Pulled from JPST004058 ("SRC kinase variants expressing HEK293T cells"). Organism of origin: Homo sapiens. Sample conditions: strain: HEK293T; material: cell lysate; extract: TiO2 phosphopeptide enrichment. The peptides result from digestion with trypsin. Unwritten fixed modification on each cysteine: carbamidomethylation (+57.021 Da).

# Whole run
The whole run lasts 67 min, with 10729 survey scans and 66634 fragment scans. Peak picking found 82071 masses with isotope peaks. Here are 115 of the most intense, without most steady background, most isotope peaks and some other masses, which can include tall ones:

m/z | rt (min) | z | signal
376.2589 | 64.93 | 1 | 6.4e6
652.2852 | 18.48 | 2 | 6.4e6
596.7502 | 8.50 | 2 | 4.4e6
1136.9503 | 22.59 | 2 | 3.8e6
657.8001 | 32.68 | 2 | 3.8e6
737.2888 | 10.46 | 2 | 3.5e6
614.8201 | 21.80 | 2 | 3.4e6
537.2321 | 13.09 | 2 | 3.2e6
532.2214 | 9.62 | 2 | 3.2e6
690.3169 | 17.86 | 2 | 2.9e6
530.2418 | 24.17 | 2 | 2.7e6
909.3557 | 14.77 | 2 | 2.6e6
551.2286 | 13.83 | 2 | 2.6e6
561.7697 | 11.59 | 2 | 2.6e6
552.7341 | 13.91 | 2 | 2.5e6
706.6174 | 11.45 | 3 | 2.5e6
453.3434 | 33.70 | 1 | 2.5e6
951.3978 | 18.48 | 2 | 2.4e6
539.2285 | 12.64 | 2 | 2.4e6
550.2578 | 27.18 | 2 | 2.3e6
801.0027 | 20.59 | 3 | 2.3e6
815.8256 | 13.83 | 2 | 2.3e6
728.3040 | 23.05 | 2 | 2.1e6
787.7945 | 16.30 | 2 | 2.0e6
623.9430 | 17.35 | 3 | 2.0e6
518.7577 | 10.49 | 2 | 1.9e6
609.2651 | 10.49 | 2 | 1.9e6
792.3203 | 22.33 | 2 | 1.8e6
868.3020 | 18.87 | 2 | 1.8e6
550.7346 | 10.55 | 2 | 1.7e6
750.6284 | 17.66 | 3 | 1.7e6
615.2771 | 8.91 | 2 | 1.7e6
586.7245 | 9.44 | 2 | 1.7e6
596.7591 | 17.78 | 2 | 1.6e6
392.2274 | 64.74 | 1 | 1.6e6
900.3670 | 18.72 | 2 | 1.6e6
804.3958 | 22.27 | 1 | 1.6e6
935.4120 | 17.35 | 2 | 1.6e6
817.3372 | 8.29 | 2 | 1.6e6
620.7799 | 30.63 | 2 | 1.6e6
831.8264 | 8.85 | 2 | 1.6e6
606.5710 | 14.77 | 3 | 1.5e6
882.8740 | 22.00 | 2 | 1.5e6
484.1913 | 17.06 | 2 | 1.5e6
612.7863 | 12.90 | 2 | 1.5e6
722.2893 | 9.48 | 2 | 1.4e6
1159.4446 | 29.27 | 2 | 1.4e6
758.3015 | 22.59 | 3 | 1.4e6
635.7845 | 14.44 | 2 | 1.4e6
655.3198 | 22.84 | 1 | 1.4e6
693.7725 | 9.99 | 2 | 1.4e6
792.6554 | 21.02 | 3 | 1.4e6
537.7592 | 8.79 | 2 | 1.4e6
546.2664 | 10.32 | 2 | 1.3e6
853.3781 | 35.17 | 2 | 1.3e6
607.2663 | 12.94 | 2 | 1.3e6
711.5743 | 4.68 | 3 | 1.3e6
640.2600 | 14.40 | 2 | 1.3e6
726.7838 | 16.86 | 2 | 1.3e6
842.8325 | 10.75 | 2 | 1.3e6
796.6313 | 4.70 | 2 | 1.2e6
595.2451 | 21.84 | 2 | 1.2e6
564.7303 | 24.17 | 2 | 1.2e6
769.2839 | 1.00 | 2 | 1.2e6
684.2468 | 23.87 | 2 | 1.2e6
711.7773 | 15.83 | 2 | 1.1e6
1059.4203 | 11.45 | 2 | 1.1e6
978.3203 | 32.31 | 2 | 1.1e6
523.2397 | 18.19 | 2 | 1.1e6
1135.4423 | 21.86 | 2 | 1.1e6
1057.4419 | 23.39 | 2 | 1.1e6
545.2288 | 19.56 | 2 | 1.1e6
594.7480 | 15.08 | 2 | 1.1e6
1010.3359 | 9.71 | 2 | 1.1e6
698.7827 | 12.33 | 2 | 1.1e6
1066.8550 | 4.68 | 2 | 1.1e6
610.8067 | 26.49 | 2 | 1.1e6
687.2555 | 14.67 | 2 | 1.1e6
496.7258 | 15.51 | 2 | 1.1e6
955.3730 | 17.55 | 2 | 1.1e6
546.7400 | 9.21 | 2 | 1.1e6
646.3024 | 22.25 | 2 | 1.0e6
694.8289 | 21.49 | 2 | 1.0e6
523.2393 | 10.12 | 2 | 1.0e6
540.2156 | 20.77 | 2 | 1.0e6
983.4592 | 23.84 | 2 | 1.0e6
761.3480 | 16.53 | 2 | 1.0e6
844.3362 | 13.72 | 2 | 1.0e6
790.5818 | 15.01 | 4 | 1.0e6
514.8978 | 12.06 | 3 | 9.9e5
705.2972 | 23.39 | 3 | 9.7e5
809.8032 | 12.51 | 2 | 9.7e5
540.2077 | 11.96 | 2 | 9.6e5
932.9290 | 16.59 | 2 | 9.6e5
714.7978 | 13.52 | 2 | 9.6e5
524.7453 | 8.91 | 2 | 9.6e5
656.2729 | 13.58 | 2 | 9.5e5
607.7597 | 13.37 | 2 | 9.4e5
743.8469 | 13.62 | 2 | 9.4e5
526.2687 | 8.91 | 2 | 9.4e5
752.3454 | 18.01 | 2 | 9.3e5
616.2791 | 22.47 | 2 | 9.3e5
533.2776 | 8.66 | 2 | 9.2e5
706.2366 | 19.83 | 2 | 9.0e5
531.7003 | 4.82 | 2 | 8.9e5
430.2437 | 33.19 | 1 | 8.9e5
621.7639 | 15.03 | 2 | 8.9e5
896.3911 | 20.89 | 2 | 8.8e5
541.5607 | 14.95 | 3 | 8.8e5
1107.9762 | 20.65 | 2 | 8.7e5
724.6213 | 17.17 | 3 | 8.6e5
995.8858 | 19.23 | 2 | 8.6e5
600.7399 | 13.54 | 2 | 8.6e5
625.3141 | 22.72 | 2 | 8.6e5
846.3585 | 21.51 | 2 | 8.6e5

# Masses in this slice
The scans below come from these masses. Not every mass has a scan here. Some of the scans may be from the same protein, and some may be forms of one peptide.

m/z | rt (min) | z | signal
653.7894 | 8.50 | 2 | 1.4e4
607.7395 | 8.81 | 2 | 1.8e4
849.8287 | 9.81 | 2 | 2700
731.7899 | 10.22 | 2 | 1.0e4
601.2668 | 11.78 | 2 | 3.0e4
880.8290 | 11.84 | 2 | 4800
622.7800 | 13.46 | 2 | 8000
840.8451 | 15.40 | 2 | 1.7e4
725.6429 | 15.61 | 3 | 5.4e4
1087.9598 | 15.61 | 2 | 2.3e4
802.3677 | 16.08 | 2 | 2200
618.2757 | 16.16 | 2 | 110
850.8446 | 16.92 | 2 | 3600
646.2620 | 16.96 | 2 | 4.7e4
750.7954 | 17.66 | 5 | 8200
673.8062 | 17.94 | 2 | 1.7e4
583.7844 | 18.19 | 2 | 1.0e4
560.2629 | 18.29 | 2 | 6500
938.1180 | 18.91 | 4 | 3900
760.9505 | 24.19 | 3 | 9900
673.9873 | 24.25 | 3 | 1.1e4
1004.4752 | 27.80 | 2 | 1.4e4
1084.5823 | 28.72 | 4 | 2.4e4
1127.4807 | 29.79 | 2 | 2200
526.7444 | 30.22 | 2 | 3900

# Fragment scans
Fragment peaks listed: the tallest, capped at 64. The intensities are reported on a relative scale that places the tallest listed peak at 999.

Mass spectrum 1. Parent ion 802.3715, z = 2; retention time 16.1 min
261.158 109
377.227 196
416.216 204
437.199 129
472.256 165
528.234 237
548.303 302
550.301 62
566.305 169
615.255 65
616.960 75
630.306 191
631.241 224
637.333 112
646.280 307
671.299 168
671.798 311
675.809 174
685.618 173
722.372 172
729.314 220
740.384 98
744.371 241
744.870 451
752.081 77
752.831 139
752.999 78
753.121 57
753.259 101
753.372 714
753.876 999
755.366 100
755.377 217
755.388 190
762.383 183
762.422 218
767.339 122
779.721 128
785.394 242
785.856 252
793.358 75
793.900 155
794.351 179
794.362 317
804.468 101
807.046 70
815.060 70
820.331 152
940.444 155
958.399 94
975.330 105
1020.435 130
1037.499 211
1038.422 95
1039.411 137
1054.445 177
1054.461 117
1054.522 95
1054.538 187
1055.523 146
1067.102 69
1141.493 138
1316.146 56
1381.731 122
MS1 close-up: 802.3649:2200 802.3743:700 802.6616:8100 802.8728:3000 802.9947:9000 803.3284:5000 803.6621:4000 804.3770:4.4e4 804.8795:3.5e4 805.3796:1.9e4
Assignment: VYISSPHSS(ph)PAHNK
Assignment confidence: 0.85
Also possible: VYISSPHS(ph)SPAHNK (prob. 0.10)
Assignments for the leading candidate: 261.158 [y2], 566.305 [y5], 671.299 [y12^2], 729.314 [b13^2], 752.831 [y13^2], 753.372 [parent-H3PO4^2], 753.876 [parent-H3PO4^2 iso1], 793.358 [parent-H2O^2], 820.331 [y7], 940.444 [b9-H3PO4], 1037.499 [b10-H3PO4], 1038.422 [b9], 1054.445 [y9]

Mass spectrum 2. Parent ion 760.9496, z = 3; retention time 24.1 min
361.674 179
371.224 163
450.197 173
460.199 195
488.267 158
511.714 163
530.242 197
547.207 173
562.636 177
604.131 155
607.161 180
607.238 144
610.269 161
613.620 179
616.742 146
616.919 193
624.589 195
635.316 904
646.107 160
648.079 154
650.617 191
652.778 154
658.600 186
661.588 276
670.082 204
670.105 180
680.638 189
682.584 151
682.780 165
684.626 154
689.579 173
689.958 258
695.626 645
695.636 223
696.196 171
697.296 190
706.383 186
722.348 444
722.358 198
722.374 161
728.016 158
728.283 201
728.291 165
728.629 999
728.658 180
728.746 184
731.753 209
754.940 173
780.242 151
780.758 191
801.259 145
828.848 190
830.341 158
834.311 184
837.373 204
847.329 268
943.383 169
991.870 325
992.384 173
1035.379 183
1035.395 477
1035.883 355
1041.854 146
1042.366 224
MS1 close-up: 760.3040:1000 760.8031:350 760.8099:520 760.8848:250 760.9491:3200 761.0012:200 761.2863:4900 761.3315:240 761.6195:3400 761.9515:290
Assignment: LSSSDRY(ph)SDAS(ph)DDSFSEPR
Assignment confidence: 0.25
Also possible: LSSSDRY(ph)S(ph)DASDDSFSEPR (prob. 0.20); LSSSDRYS(ph)DAS(ph)DDSFSEPR (prob. 0.20); anything else (prob. 0.35)
Assignments for the leading candidate: 361.674 [y6^2], 635.316 [y5], 722.348 [y6], 728.291 [parent-H3PO4^3], 754.940 [parent-H2O^3], 780.242 [b13^2], 837.373 [y7], 847.329 [y14-H3PO4^2], 991.870 [y17-H3PO4^2], 1035.395 [y18-H3PO4^2]

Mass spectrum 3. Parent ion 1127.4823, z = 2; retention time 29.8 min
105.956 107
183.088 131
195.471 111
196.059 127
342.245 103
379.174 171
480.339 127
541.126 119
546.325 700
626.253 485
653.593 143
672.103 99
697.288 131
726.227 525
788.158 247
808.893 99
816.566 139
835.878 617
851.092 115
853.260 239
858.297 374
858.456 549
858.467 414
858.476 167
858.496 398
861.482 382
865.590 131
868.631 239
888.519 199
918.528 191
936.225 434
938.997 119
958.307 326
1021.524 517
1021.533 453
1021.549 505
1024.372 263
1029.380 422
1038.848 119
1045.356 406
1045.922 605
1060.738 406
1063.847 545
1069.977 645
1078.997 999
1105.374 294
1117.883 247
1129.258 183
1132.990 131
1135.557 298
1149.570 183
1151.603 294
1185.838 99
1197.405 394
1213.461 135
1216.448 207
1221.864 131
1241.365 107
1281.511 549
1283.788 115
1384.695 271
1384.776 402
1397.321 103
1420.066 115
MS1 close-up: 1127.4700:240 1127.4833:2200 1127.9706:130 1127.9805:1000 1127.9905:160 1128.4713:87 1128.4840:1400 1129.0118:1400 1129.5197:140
Assignment: GSSS(ph)VDEESFQYPSQQATVK
Assignment confidence: 0.45
Also possible: GSS(ph)SVDEESFQYPSQQATVK (prob. 0.20); GSSSVDEES(ph)FQYPSQQATVK (prob. 0.15); GS(ph)SSVDEESFQYPSQQATVK (prob. 0.10)
Assignments for the leading candidate: 546.325 [y5], 853.260 [b8-H2O], 858.467 [y8], 958.307 [b9], 1021.533 [y9], 1105.374 [b10]

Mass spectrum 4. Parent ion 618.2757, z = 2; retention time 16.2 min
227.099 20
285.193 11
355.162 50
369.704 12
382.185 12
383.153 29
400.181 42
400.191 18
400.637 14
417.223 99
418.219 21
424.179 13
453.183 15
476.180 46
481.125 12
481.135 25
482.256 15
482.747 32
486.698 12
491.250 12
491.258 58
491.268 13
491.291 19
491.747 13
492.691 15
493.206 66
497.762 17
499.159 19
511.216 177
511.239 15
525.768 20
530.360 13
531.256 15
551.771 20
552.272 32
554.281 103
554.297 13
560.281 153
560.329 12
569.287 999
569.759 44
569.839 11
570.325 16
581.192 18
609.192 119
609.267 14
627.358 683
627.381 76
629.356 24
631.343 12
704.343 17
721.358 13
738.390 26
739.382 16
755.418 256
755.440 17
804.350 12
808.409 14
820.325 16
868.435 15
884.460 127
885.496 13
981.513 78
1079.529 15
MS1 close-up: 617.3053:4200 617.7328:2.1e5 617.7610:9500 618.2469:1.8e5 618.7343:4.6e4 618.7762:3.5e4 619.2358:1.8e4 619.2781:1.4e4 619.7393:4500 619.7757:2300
Assignment: SS(ph)PEQPIGQGR
Assignment confidence: 0.85
Also possible: S(ph)SPEQPIGQGR (prob. 0.10)
Assignments for the leading candidate: 355.162 [internal PEQ], 383.153 [b4-H3PO4], 400.191 [y4-NH3], 417.223 [y4], 481.135 [b4], 482.256 [y9-H2O^2], 482.747 [y9-NH3^2], 491.258 [y9^2], 511.216 [b5-H3PO4], 525.768 [y10-H3PO4^2], 569.287 [parent-H3PO4^2], 609.192 [b5], 609.267 [parent-H2O^2], 627.358 [y6], 721.358 [b7-H3PO4], 738.390 [y7-NH3], 755.418 [y7], 884.460 [y8], 981.513 [y9]

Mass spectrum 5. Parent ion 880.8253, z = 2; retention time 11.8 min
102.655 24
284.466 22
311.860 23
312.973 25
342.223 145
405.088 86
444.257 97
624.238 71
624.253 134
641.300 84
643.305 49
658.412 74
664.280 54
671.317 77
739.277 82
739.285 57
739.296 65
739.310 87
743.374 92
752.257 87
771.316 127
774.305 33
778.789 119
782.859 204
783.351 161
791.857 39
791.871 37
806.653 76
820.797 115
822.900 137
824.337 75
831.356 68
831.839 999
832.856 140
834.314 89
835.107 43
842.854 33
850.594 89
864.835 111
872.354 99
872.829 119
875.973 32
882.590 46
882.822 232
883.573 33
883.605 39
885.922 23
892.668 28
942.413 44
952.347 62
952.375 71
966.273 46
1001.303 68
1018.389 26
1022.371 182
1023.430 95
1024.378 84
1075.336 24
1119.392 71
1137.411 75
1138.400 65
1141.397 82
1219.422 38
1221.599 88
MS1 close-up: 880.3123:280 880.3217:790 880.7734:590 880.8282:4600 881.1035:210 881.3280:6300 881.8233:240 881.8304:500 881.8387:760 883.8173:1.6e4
Assignment: RKGS(ph)DDAPY(ph)S(ph)PTAR
Assignment confidence: 0.45
Also possible: anything else (prob. 0.55)
Assignments: 342.223 [b3], 444.257 [y4], 624.253 [b5], 641.300 [b6-H3PO4], 739.277 [b6], 831.839 [parent-H3PO4^2], 1022.371 [y8], 1119.392 [y9-H2O], 1137.411 [y9], 1219.422 [b10-H3PO4]

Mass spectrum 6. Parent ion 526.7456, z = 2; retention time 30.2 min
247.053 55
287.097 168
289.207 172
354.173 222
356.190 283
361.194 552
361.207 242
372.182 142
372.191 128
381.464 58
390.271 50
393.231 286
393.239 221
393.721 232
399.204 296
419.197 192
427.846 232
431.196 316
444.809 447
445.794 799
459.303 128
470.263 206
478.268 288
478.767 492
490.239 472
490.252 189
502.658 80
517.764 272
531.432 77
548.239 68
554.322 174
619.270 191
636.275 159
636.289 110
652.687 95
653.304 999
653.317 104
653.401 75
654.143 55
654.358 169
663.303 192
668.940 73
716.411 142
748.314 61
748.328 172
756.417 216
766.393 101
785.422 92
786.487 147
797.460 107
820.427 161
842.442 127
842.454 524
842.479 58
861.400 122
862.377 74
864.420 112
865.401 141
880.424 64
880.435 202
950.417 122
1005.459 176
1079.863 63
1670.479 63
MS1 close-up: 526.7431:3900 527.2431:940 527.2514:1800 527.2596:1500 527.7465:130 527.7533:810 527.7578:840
Assignment: GDNIYEWR
Assignment confidence: 0.99
Also possible: -
Assignments: 287.097 [b3], 361.194 [y2], 490.239 [y3], 636.275 [y4-NH3], 653.304 [y4], 766.393 [y5], 880.435 [y6]

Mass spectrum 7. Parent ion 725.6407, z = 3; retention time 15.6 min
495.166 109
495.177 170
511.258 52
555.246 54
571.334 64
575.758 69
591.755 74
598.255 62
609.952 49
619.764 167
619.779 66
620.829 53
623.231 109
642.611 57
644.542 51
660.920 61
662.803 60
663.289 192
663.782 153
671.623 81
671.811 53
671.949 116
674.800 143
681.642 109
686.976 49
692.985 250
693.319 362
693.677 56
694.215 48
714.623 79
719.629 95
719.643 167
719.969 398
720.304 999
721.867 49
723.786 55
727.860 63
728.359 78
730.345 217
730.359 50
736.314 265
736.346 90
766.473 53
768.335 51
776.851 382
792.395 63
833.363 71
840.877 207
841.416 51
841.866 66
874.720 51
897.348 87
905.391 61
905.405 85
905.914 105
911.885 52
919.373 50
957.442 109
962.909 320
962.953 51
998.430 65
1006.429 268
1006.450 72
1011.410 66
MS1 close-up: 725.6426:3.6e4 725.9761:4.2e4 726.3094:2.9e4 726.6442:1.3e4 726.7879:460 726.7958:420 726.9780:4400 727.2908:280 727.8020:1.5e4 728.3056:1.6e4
Assignment: YSDEQLNSGRQS(ph)PSQNER
Assignment confidence: 0.95
Also possible: -
Assignments: 495.177 [b4], 575.758 [b10^2], 619.764 [y10^2], 623.231 [b5], 663.289 [y11^2], 692.985 [parent-H3PO4^3], 693.319 [parent-H3PO4^3 iso1], 719.643 [parent-H2O^3], 719.969 [parent-NH3^3], 720.304 [y12^2], 727.860 [y13-H3PO4^2], 728.359 [y13-H3PO4^2 iso1], 730.345 [y6], 736.314 [b6], 768.335 [y13-NH3^2], 776.851 [y13^2], 840.877 [y14^2], 897.348 [y7], 905.391 [y15^2], 919.373 [b8-H2O], 957.442 [y17-H3PO4^2], 962.909 [y16^2], 1006.429 [y17^2]

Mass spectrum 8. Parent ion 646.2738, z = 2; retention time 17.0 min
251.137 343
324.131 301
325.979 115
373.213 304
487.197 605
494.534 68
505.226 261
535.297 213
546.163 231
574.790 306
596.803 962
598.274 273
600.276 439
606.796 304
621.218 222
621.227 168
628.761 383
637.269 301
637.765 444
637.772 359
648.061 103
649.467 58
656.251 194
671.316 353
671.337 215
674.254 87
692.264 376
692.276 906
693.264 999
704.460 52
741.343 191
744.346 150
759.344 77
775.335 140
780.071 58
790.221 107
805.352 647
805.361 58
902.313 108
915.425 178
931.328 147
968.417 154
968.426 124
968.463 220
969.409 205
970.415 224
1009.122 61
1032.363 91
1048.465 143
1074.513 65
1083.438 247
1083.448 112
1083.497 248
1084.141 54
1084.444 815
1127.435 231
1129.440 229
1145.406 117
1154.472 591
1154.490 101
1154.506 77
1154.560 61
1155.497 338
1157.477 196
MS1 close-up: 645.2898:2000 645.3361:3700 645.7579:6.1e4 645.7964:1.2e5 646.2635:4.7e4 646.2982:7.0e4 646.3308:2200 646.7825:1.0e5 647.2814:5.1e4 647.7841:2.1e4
Assignment: HADYIASY(ph)GSK
Assignment confidence: 0.99
Also possible: -
Assignments: 324.131 [b3], 487.197 [b4], 600.276 [b5], 621.227 [y5], 637.269 [parent-H2O^2], 637.765 [parent-NH3^2], 637.772 [parent-H2O^2 iso1], 671.316 [b6], 674.254 [y6-H2O], 692.264 [y6], 805.352 [y7], 968.417 [y8], 1083.438 [y9], 1127.435 [b10-H2O], 1154.472 [y10]

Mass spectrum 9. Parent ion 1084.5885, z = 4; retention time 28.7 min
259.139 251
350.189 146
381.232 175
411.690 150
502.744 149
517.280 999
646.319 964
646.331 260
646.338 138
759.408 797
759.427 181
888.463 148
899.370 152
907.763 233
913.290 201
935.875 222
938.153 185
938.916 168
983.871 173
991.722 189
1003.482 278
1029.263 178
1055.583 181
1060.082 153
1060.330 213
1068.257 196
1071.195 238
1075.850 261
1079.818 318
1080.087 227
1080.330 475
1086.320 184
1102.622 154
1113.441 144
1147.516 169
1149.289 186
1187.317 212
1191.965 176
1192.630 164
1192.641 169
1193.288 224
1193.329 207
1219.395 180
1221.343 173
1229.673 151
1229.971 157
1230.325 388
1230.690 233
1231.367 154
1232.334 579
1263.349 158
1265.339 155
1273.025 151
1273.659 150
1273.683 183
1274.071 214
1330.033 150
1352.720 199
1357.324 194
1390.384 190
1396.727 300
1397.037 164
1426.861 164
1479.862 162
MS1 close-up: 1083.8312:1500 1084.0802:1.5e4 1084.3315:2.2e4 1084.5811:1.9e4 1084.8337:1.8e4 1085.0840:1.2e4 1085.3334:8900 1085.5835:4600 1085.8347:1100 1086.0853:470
Assignment: no confident match

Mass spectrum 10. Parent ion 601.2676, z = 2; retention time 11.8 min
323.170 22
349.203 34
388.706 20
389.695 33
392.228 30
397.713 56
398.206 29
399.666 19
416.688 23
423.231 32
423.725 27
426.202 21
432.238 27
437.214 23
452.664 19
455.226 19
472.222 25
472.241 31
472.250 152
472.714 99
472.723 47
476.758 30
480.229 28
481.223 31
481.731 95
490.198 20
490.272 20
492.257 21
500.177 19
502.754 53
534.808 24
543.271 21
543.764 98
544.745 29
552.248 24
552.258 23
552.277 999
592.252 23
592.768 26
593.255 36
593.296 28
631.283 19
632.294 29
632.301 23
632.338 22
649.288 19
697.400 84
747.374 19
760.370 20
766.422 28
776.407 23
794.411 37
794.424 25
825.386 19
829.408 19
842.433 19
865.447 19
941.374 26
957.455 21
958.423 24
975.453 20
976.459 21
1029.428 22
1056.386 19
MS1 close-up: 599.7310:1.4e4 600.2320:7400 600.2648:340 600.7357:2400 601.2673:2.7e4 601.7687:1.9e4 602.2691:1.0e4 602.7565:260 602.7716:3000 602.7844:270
Assignment: (pyro)-QEPS(ph)PKPNNK
Assignment confidence: 0.99
Also possible: -
Assignments: 349.203 [y6^2], 432.238 [y8-H3PO4^2], 455.226 [y4-NH3], 472.222 [y8-H2O^2], 472.250 [y4], 472.714 [y8-NH3^2], 481.223 [y8^2], 552.277 [parent-H3PO4^2], 592.252 [parent-H2O^2], 632.301 [b6-H3PO4], 697.400 [y6], 766.422 [y7-H3PO4], 941.374 [b8]

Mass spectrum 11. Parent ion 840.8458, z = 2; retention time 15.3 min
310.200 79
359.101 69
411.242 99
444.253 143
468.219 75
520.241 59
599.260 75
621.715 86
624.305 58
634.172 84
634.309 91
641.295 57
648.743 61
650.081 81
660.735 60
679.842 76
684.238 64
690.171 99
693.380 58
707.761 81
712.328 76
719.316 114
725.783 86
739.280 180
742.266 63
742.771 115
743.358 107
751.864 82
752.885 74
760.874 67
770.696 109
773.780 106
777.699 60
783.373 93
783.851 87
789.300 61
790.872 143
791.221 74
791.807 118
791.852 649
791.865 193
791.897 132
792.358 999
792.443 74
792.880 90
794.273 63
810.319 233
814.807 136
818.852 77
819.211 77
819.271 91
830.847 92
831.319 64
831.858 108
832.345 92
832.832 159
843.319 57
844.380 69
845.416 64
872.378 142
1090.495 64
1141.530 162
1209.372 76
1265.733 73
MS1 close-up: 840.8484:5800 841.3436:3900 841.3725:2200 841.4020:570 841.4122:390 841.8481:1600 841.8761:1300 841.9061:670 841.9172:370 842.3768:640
Assignment: RKGS(ph)DDAPYS(ph)PTAR
Assignment confidence: 0.80
Also possible: RKGS(ph)DDAPY(ph)SPTAR (prob. 0.10)
Assignments for the leading candidate: 411.242 [b4-H3PO4], 444.253 [y4], 641.295 [b6-H3PO4], 712.328 [b7-H3PO4], 739.280 [b6], 791.852 [parent-H3PO4^2], 792.358 [parent-H3PO4^2 iso1], 810.319 [b7], 832.345 [parent-NH3^2]

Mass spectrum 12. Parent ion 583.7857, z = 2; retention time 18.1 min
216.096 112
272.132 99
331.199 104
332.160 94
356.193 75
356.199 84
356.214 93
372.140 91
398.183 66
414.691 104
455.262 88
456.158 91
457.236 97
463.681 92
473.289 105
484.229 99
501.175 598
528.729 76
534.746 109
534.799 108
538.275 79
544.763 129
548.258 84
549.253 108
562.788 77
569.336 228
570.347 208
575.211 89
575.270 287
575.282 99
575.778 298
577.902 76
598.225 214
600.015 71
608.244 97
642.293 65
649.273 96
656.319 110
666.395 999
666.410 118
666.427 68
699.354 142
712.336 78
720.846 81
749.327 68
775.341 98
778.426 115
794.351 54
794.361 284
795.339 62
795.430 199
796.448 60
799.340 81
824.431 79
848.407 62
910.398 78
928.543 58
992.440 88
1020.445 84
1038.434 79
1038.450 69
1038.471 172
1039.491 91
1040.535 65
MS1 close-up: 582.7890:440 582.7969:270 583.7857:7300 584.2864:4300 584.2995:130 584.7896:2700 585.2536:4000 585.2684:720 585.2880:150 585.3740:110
Assignment: KY(ph)EPPVPTR
Assignment confidence: 0.99
Also possible: -
Assignments: 356.193 [y3-NH3], 455.262 [y4-NH3], 501.175 [b3], 534.799 [parent-H3PO4^2], 569.336 [y5], 575.270 [parent-NH3^2], 598.225 [b4], 666.395 [y6], 794.351 [b6], 795.430 [y7], 992.440 [b8], 1020.445 [y8-H2O], 1038.471 [y8]

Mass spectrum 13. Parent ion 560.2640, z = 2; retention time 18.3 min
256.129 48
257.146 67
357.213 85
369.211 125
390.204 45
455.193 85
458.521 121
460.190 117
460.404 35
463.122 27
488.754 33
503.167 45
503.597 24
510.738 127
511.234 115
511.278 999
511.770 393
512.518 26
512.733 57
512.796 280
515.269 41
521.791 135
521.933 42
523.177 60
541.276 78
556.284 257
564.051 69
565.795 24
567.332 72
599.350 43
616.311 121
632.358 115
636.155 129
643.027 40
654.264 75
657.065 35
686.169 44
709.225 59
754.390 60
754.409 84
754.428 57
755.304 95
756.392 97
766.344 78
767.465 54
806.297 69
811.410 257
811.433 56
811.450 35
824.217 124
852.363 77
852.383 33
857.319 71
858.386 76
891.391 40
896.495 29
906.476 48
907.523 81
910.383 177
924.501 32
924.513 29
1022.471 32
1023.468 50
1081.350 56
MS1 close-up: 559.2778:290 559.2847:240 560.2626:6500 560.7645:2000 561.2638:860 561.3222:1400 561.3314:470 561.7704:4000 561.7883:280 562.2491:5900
Assignment: PLGPTPS(ph)QSR
Assignment confidence: 0.65
Also possible: PLGPTPSQS(ph)R (prob. 0.30)
Assignments for the leading candidate: 256.129 [internal GPT], 390.204 [y3], 455.193 [y8^2], 511.278 [parent-H3PO4^2], 556.284 [y5-H3PO4], 654.264 [y5], 754.390 [y7-H3PO4], 755.304 [y6], 811.410 [y8-H3PO4], 852.363 [y7], 858.386 [b8], 924.501 [y9-H3PO4], 1022.471 [y9]

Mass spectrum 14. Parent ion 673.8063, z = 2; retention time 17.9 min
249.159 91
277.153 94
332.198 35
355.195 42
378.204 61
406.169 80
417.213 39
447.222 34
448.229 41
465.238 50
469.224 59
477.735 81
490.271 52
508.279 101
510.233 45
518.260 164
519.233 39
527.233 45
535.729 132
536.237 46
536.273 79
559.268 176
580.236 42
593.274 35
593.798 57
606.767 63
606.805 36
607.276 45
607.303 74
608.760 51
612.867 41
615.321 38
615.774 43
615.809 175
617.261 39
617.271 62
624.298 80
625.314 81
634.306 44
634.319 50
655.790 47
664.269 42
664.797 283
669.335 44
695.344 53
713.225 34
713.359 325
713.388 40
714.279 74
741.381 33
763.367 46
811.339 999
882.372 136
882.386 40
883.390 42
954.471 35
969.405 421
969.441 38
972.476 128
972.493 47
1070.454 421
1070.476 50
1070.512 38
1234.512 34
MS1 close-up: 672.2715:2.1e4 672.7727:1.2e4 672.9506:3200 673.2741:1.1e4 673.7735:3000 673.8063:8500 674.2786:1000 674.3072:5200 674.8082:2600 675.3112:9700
Assignment: LYTSAPNTS(ph)QGK
Assignment confidence: 0.75
Also possible: LYTSAPNT(ph)SQGK (prob. 0.25)
Assignments for the leading candidate: 249.159 [a2], 277.153 [b2], 332.198 [y3], 378.204 [b3], 406.169 [y7^2], 447.222 [b4-H2O], 465.238 [b4], 508.279 [a5], 518.260 [b5-H2O], 535.729 [y10^2], 536.273 [b5], 615.321 [b6-H2O], 617.261 [y11^2], 664.797 [parent-H2O^2], 713.359 [y7-H3PO4], 714.279 [y6], 811.339 [y7], 882.372 [y8], 969.405 [y9], 972.476 [y10-H3PO4], 1070.454 [y10]

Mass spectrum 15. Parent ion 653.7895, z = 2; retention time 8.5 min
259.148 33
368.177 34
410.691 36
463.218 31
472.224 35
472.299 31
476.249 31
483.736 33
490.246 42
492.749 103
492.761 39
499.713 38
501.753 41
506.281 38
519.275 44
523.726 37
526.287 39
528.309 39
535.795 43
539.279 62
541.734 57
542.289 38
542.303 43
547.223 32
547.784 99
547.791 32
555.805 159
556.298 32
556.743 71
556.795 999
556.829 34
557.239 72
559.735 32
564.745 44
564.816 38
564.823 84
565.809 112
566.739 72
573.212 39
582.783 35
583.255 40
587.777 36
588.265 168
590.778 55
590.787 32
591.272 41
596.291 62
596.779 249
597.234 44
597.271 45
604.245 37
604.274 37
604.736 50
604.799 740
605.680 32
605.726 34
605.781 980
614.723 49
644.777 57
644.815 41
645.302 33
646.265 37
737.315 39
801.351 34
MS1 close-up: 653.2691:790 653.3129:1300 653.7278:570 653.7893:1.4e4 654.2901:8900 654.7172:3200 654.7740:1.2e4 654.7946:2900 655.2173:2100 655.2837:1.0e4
Assignment: M(ox)ADKEAGGSDGPR
Assignment confidence: 0.30
Also possible: anything else (prob. 0.70)
Assignments: 566.739 [b12^2], 588.265 [y6], 644.777 [parent-H2O^2], 645.302 [y7]

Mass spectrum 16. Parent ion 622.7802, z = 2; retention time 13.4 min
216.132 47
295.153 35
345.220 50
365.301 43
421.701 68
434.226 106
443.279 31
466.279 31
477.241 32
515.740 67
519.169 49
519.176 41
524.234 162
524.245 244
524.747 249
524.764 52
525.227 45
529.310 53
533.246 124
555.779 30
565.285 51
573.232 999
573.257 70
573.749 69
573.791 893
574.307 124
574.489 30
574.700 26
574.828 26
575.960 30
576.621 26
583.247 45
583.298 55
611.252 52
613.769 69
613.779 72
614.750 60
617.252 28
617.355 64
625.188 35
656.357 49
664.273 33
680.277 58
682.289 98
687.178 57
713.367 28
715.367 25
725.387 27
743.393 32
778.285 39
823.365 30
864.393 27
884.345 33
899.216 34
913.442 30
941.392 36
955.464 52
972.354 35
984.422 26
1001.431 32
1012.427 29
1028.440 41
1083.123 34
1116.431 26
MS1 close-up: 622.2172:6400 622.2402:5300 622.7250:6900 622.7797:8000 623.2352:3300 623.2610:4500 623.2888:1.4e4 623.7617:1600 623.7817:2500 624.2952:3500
Assignment: SRLS(ph)SAEEASK
Assignment confidence: 0.45
Also possible: SRLSS(ph)AEEASK (prob. 0.30); S(ph)RLSSAEEASK (prob. 0.25)
Assignments for the leading candidate: 216.132 [y2-H2O], 421.701 [b8-H3PO4^2], 434.226 [y4], 573.791 [parent-H3PO4^2], 611.252 [b5], 613.779 [parent-H2O^2], 664.273 [b6-H2O], 682.289 [b6], 713.367 [b7-H3PO4], 913.442 [b9-H3PO4], 1001.431 [y9]

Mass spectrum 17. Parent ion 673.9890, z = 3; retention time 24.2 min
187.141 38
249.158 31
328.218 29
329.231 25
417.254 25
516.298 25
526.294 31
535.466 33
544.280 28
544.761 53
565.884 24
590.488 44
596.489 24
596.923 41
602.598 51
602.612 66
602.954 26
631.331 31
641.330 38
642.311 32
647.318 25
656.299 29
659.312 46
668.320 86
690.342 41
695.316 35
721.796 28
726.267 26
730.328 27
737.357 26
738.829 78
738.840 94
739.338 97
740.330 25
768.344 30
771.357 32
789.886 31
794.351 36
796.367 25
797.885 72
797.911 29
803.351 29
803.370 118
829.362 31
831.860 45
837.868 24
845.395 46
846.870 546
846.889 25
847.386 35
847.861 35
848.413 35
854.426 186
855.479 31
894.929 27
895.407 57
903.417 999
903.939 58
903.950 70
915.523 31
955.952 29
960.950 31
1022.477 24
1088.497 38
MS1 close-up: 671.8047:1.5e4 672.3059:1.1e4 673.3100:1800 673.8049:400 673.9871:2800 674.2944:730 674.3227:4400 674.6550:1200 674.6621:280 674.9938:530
Assignment: TLLSESSSQSSKS(ph)PSLSSK
Assignment confidence: 0.45
Also possible: TLLSESSSQSSKSPS(ph)LSSK (prob. 0.10); TLLSESSSQSSKSPSLS(ph)SK (prob. 0.10); TLLSESSSQSSKSPSLSS(ph)K (prob. 0.10); anything else (prob. 0.25)
Assignments for the leading candidate: 187.141 [a2], 328.218 [b3], 526.294 [b5-H2O], 602.612 [y17^3], 631.331 [b6], 641.330 [parent-H3PO4^3], 668.320 [parent-NH3^3], 695.316 [y13^2], 730.328 [y14-NH3^2], 738.829 [y14^2], 794.351 [y15-H2O^2], 797.885 [y16-H3PO4^2], 803.351 [y15^2], 837.868 [y16-H2O^2], 846.870 [y16^2], 854.426 [y17-H3PO4^2], 903.417 [y17^2]

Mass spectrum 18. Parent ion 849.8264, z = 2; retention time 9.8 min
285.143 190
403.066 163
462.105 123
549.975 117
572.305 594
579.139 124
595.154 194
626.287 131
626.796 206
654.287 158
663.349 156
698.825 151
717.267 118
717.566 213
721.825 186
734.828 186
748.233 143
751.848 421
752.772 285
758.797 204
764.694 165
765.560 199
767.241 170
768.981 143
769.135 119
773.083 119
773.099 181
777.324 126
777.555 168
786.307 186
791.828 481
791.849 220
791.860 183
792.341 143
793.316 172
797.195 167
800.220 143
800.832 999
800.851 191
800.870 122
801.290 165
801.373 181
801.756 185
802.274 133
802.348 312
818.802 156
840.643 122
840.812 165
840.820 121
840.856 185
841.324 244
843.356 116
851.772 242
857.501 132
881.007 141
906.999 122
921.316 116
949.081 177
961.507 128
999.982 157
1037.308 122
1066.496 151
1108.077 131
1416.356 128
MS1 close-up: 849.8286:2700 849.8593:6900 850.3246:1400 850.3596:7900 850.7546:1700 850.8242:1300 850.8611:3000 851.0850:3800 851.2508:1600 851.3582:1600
Assignment: no peptide assigned

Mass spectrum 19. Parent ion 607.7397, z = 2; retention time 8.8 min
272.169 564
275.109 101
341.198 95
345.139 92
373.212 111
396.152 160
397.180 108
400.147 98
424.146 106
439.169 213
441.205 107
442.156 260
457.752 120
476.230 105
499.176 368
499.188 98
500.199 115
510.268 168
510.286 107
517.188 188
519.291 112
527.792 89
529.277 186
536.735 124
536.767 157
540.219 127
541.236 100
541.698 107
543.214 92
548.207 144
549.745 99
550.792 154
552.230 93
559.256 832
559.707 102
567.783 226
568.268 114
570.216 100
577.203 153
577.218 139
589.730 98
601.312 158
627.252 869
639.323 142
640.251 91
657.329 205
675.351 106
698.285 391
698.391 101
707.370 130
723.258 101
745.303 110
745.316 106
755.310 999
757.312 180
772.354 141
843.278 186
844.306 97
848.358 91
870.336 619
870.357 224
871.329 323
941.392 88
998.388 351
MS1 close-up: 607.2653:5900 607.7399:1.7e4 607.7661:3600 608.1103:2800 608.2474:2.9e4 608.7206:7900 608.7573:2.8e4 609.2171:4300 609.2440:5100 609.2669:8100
Assignment: ESGADGASTS(ph)PR
Assignment confidence: 0.99
Also possible: -
Assignments: 272.169 [y2], 341.198 [y3-H3PO4], 345.139 [b4], 439.169 [y3], 442.156 [b5-H2O], 499.176 [b6-H2O], 517.188 [b6], 529.277 [y5-H3PO4], 540.219 [y4], 543.214 [y11^2], 570.216 [b7-H2O], 627.252 [y5], 657.329 [y7-H3PO4], 698.285 [y6], 755.310 [y7], 772.354 [y8-H3PO4], 870.336 [y8], 998.388 [y10]

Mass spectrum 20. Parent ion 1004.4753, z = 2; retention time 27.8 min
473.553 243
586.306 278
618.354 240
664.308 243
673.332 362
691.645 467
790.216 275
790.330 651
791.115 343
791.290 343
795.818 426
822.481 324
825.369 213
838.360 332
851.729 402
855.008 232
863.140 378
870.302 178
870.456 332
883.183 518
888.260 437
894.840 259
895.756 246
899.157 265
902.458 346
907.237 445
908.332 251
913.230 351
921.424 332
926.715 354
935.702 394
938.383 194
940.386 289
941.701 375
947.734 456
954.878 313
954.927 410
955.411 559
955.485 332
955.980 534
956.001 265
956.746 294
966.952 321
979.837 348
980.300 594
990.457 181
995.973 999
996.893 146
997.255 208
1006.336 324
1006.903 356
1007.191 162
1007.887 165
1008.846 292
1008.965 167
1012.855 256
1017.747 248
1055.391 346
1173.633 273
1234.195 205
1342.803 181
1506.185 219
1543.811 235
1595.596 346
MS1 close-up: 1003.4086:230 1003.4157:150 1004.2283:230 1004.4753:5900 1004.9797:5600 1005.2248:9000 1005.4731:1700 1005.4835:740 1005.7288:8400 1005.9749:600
Assignment: S(ph)GRSPTGNTPPVIDSVSEK
Assignment confidence: 0.30
Also possible: SGRSPTGNT(ph)PPVIDSVSEK (prob. 0.20); SGRS(ph)PTGNTPPVIDSVSEK (prob. 0.05); anything else (prob. 0.45)
Assignments for the leading candidate: 586.306 [y11^2], 664.308 [y6], 938.383 [b9], 955.485 [parent-H3PO4^2], 955.980 [parent-H3PO4^2 iso1], 995.973 [parent-NH3^2]

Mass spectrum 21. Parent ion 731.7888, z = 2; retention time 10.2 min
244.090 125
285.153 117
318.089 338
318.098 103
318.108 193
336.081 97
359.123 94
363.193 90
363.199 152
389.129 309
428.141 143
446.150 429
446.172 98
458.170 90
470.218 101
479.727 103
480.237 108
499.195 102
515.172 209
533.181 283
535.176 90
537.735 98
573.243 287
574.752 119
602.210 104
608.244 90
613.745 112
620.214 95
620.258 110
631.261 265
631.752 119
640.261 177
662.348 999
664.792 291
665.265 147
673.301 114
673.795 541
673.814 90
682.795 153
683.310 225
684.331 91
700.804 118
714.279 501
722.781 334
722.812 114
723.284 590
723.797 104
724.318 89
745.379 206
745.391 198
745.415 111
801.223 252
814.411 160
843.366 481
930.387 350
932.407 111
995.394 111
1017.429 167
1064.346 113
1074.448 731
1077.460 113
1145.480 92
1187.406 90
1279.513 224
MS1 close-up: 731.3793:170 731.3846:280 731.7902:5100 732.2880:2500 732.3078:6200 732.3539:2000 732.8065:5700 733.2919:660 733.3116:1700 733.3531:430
Assignment: DSDAGSST(ph)PTTSTR
Assignment confidence: 0.99
Also possible: -
Assignments: 244.090 [internal DAG], 318.089 [b3], 363.199 [y3], 389.129 [b4], 428.141 [b5-H2O], 446.150 [b5], 515.172 [b6-H2O], 533.181 [b6], 537.735 [y10^2], 573.243 [y11^2], 602.210 [b7-H2O], 620.214 [b7], 662.348 [y6], 665.265 [y13-H2O^2], 682.795 [parent-H3PO4^2], 722.781 [parent-H2O^2], 723.284 [parent-NH3^2], 745.379 [y7-H3PO4], 801.223 [b8], 843.366 [y7], 930.387 [y8], 1017.429 [y9], 1074.448 [y10], 1145.480 [y11], 1187.406 [b12]

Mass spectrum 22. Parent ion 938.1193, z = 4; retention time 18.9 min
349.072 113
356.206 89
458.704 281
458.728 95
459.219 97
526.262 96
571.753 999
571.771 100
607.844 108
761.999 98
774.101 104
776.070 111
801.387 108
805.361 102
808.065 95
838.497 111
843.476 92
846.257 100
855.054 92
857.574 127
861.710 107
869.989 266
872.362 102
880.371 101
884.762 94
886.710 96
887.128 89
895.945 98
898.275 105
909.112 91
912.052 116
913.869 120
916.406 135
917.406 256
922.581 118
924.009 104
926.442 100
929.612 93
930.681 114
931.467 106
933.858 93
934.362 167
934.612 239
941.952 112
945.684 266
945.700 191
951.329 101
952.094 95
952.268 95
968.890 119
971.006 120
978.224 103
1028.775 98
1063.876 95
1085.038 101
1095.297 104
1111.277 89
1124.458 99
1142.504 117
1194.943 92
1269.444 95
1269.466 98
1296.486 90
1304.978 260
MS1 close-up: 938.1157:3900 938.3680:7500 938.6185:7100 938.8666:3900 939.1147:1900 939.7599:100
Assignment: QRSDDES(ph)PSTSSGSS(ph)DADQRDPAAPEPEEQEER
Assignment confidence: 0.05
Also possible: QRS(ph)DDES(ph)PSTSSGSSDADQRDPAAPEPEEQEER (prob. 0.05); QRSDDES(ph)PSTSSGS(ph)SDADQRDPAAPEPEEQEER (prob. 0.05); QRSDDES(ph)PSTSS(ph)GSSDADQRDPAAPEPEEQEER (prob. 0.05); anything else (prob. 0.80)
Assignments for the leading candidate: 458.704 [y7^2], 571.753 [y9^2], 869.989 [b24^3], 916.406 [y7], 933.858 [parent-NH3^4], 1142.504 [y9]

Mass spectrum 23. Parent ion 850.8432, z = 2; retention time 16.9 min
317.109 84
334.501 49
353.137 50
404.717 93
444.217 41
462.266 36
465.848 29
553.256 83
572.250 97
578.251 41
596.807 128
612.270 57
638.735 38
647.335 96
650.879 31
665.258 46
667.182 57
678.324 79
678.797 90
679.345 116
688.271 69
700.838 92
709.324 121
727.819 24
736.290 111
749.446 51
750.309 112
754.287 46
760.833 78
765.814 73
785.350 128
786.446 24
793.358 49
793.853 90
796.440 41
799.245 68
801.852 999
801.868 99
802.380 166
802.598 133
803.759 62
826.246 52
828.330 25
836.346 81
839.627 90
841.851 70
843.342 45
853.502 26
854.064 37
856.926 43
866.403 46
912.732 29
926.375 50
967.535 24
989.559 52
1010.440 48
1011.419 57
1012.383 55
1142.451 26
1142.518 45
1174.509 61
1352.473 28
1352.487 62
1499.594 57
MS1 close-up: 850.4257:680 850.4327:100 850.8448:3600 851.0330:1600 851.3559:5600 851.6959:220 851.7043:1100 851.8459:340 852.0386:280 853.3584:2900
Assignment: SDNLSDSSHS(ph)EISSR
Assignment confidence: 0.35
Also possible: SDNLSDS(ph)SHSEISSR (prob. 0.15); SDNLS(ph)DSSHSEISSR (prob. 0.15); SDNLSDSS(ph)HSEISSR (prob. 0.10); anything else (prob. 0.25)
Assignments for the leading candidate: 317.109 [b3], 462.266 [y4], 801.852 [parent-H3PO4^2], 841.851 [parent-H2O^2], 1012.383 [b10-H3PO4], 1352.487 [b12]

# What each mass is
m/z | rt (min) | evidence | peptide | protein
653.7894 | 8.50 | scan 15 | M(ox)ADKEAGGSDGPR (only a guess) | HSPA12A, if the peptide is right
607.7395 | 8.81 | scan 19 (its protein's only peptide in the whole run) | ESGADGASTS(ph)PR | TADA3 (rests on one peptide)
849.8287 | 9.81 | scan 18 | unknown | -
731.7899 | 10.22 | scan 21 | DSDAGSST(ph)PTTSTR | SMARCA4
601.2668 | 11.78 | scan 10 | (pyro)-QEPS(ph)PKPNNK | CPSF7
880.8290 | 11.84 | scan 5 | RKGS(ph)DDAPY(ph)S(ph)PTAR (only a guess) | PHF2, if the peptide is right
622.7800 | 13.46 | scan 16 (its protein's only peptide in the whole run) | SRLS(ph)SAEEASK (site uncertain) | FRA10AC1 (rests on one peptide)
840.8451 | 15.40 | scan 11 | RKGS(ph)DDAPYS(ph)PTAR (site uncertain) | PHF2
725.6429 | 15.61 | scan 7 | YSDEQLNSGRQS(ph)PSQNER | APC
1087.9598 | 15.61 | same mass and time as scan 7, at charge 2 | YSDEQLNSGRQS(ph)PSQNER | APC
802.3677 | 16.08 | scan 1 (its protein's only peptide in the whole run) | VYISSPHSS(ph)PAHNK (site uncertain) | WDR11 (rests on one peptide)
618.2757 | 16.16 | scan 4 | SS(ph)PEQPIGQGR (site uncertain) | INTS1
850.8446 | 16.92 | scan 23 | SDNLSDSSHS(ph)EISSR (only a guess) | RAPGEF6, if the peptide is right
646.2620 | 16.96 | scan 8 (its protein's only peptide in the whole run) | HADYIASY(ph)GSK | RABGGTB (rests on one peptide)
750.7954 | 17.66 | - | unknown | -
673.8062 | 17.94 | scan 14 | LYTSAPNTS(ph)QGK (site uncertain) | DNTTIP2
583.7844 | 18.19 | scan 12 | KY(ph)EPPVPTR | PSMC1
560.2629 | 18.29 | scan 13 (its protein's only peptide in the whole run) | PLGPTPS(ph)QSR (site uncertain) | SLC12A2 (rests on one peptide)
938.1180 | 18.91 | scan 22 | QRSDDES(ph)PSTSSGSS(ph)DADQRDPAAPEPEEQEER (only a guess) | UBE2E3, if the peptide is right
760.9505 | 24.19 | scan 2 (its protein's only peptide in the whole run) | LSSSDRY(ph)SDAS(ph)DDSFSEPR (only a guess) | CTPS2, if the peptide is right (rests on one peptide)
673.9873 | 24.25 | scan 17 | TLLSESSSQSSKS(ph)PSLSSK (only a guess) | USP24, if the peptide is right
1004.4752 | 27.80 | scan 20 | S(ph)GRSPTGNTPPVIDSVSEK (only a guess) | APC, if the peptide is right
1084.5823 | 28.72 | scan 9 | unknown | -
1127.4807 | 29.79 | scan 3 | GSSS(ph)VDEESFQYPSQQATVK (site uncertain) | HMGXB4
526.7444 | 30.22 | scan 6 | GDNIYEWR | UBE2E3 (or a close relative)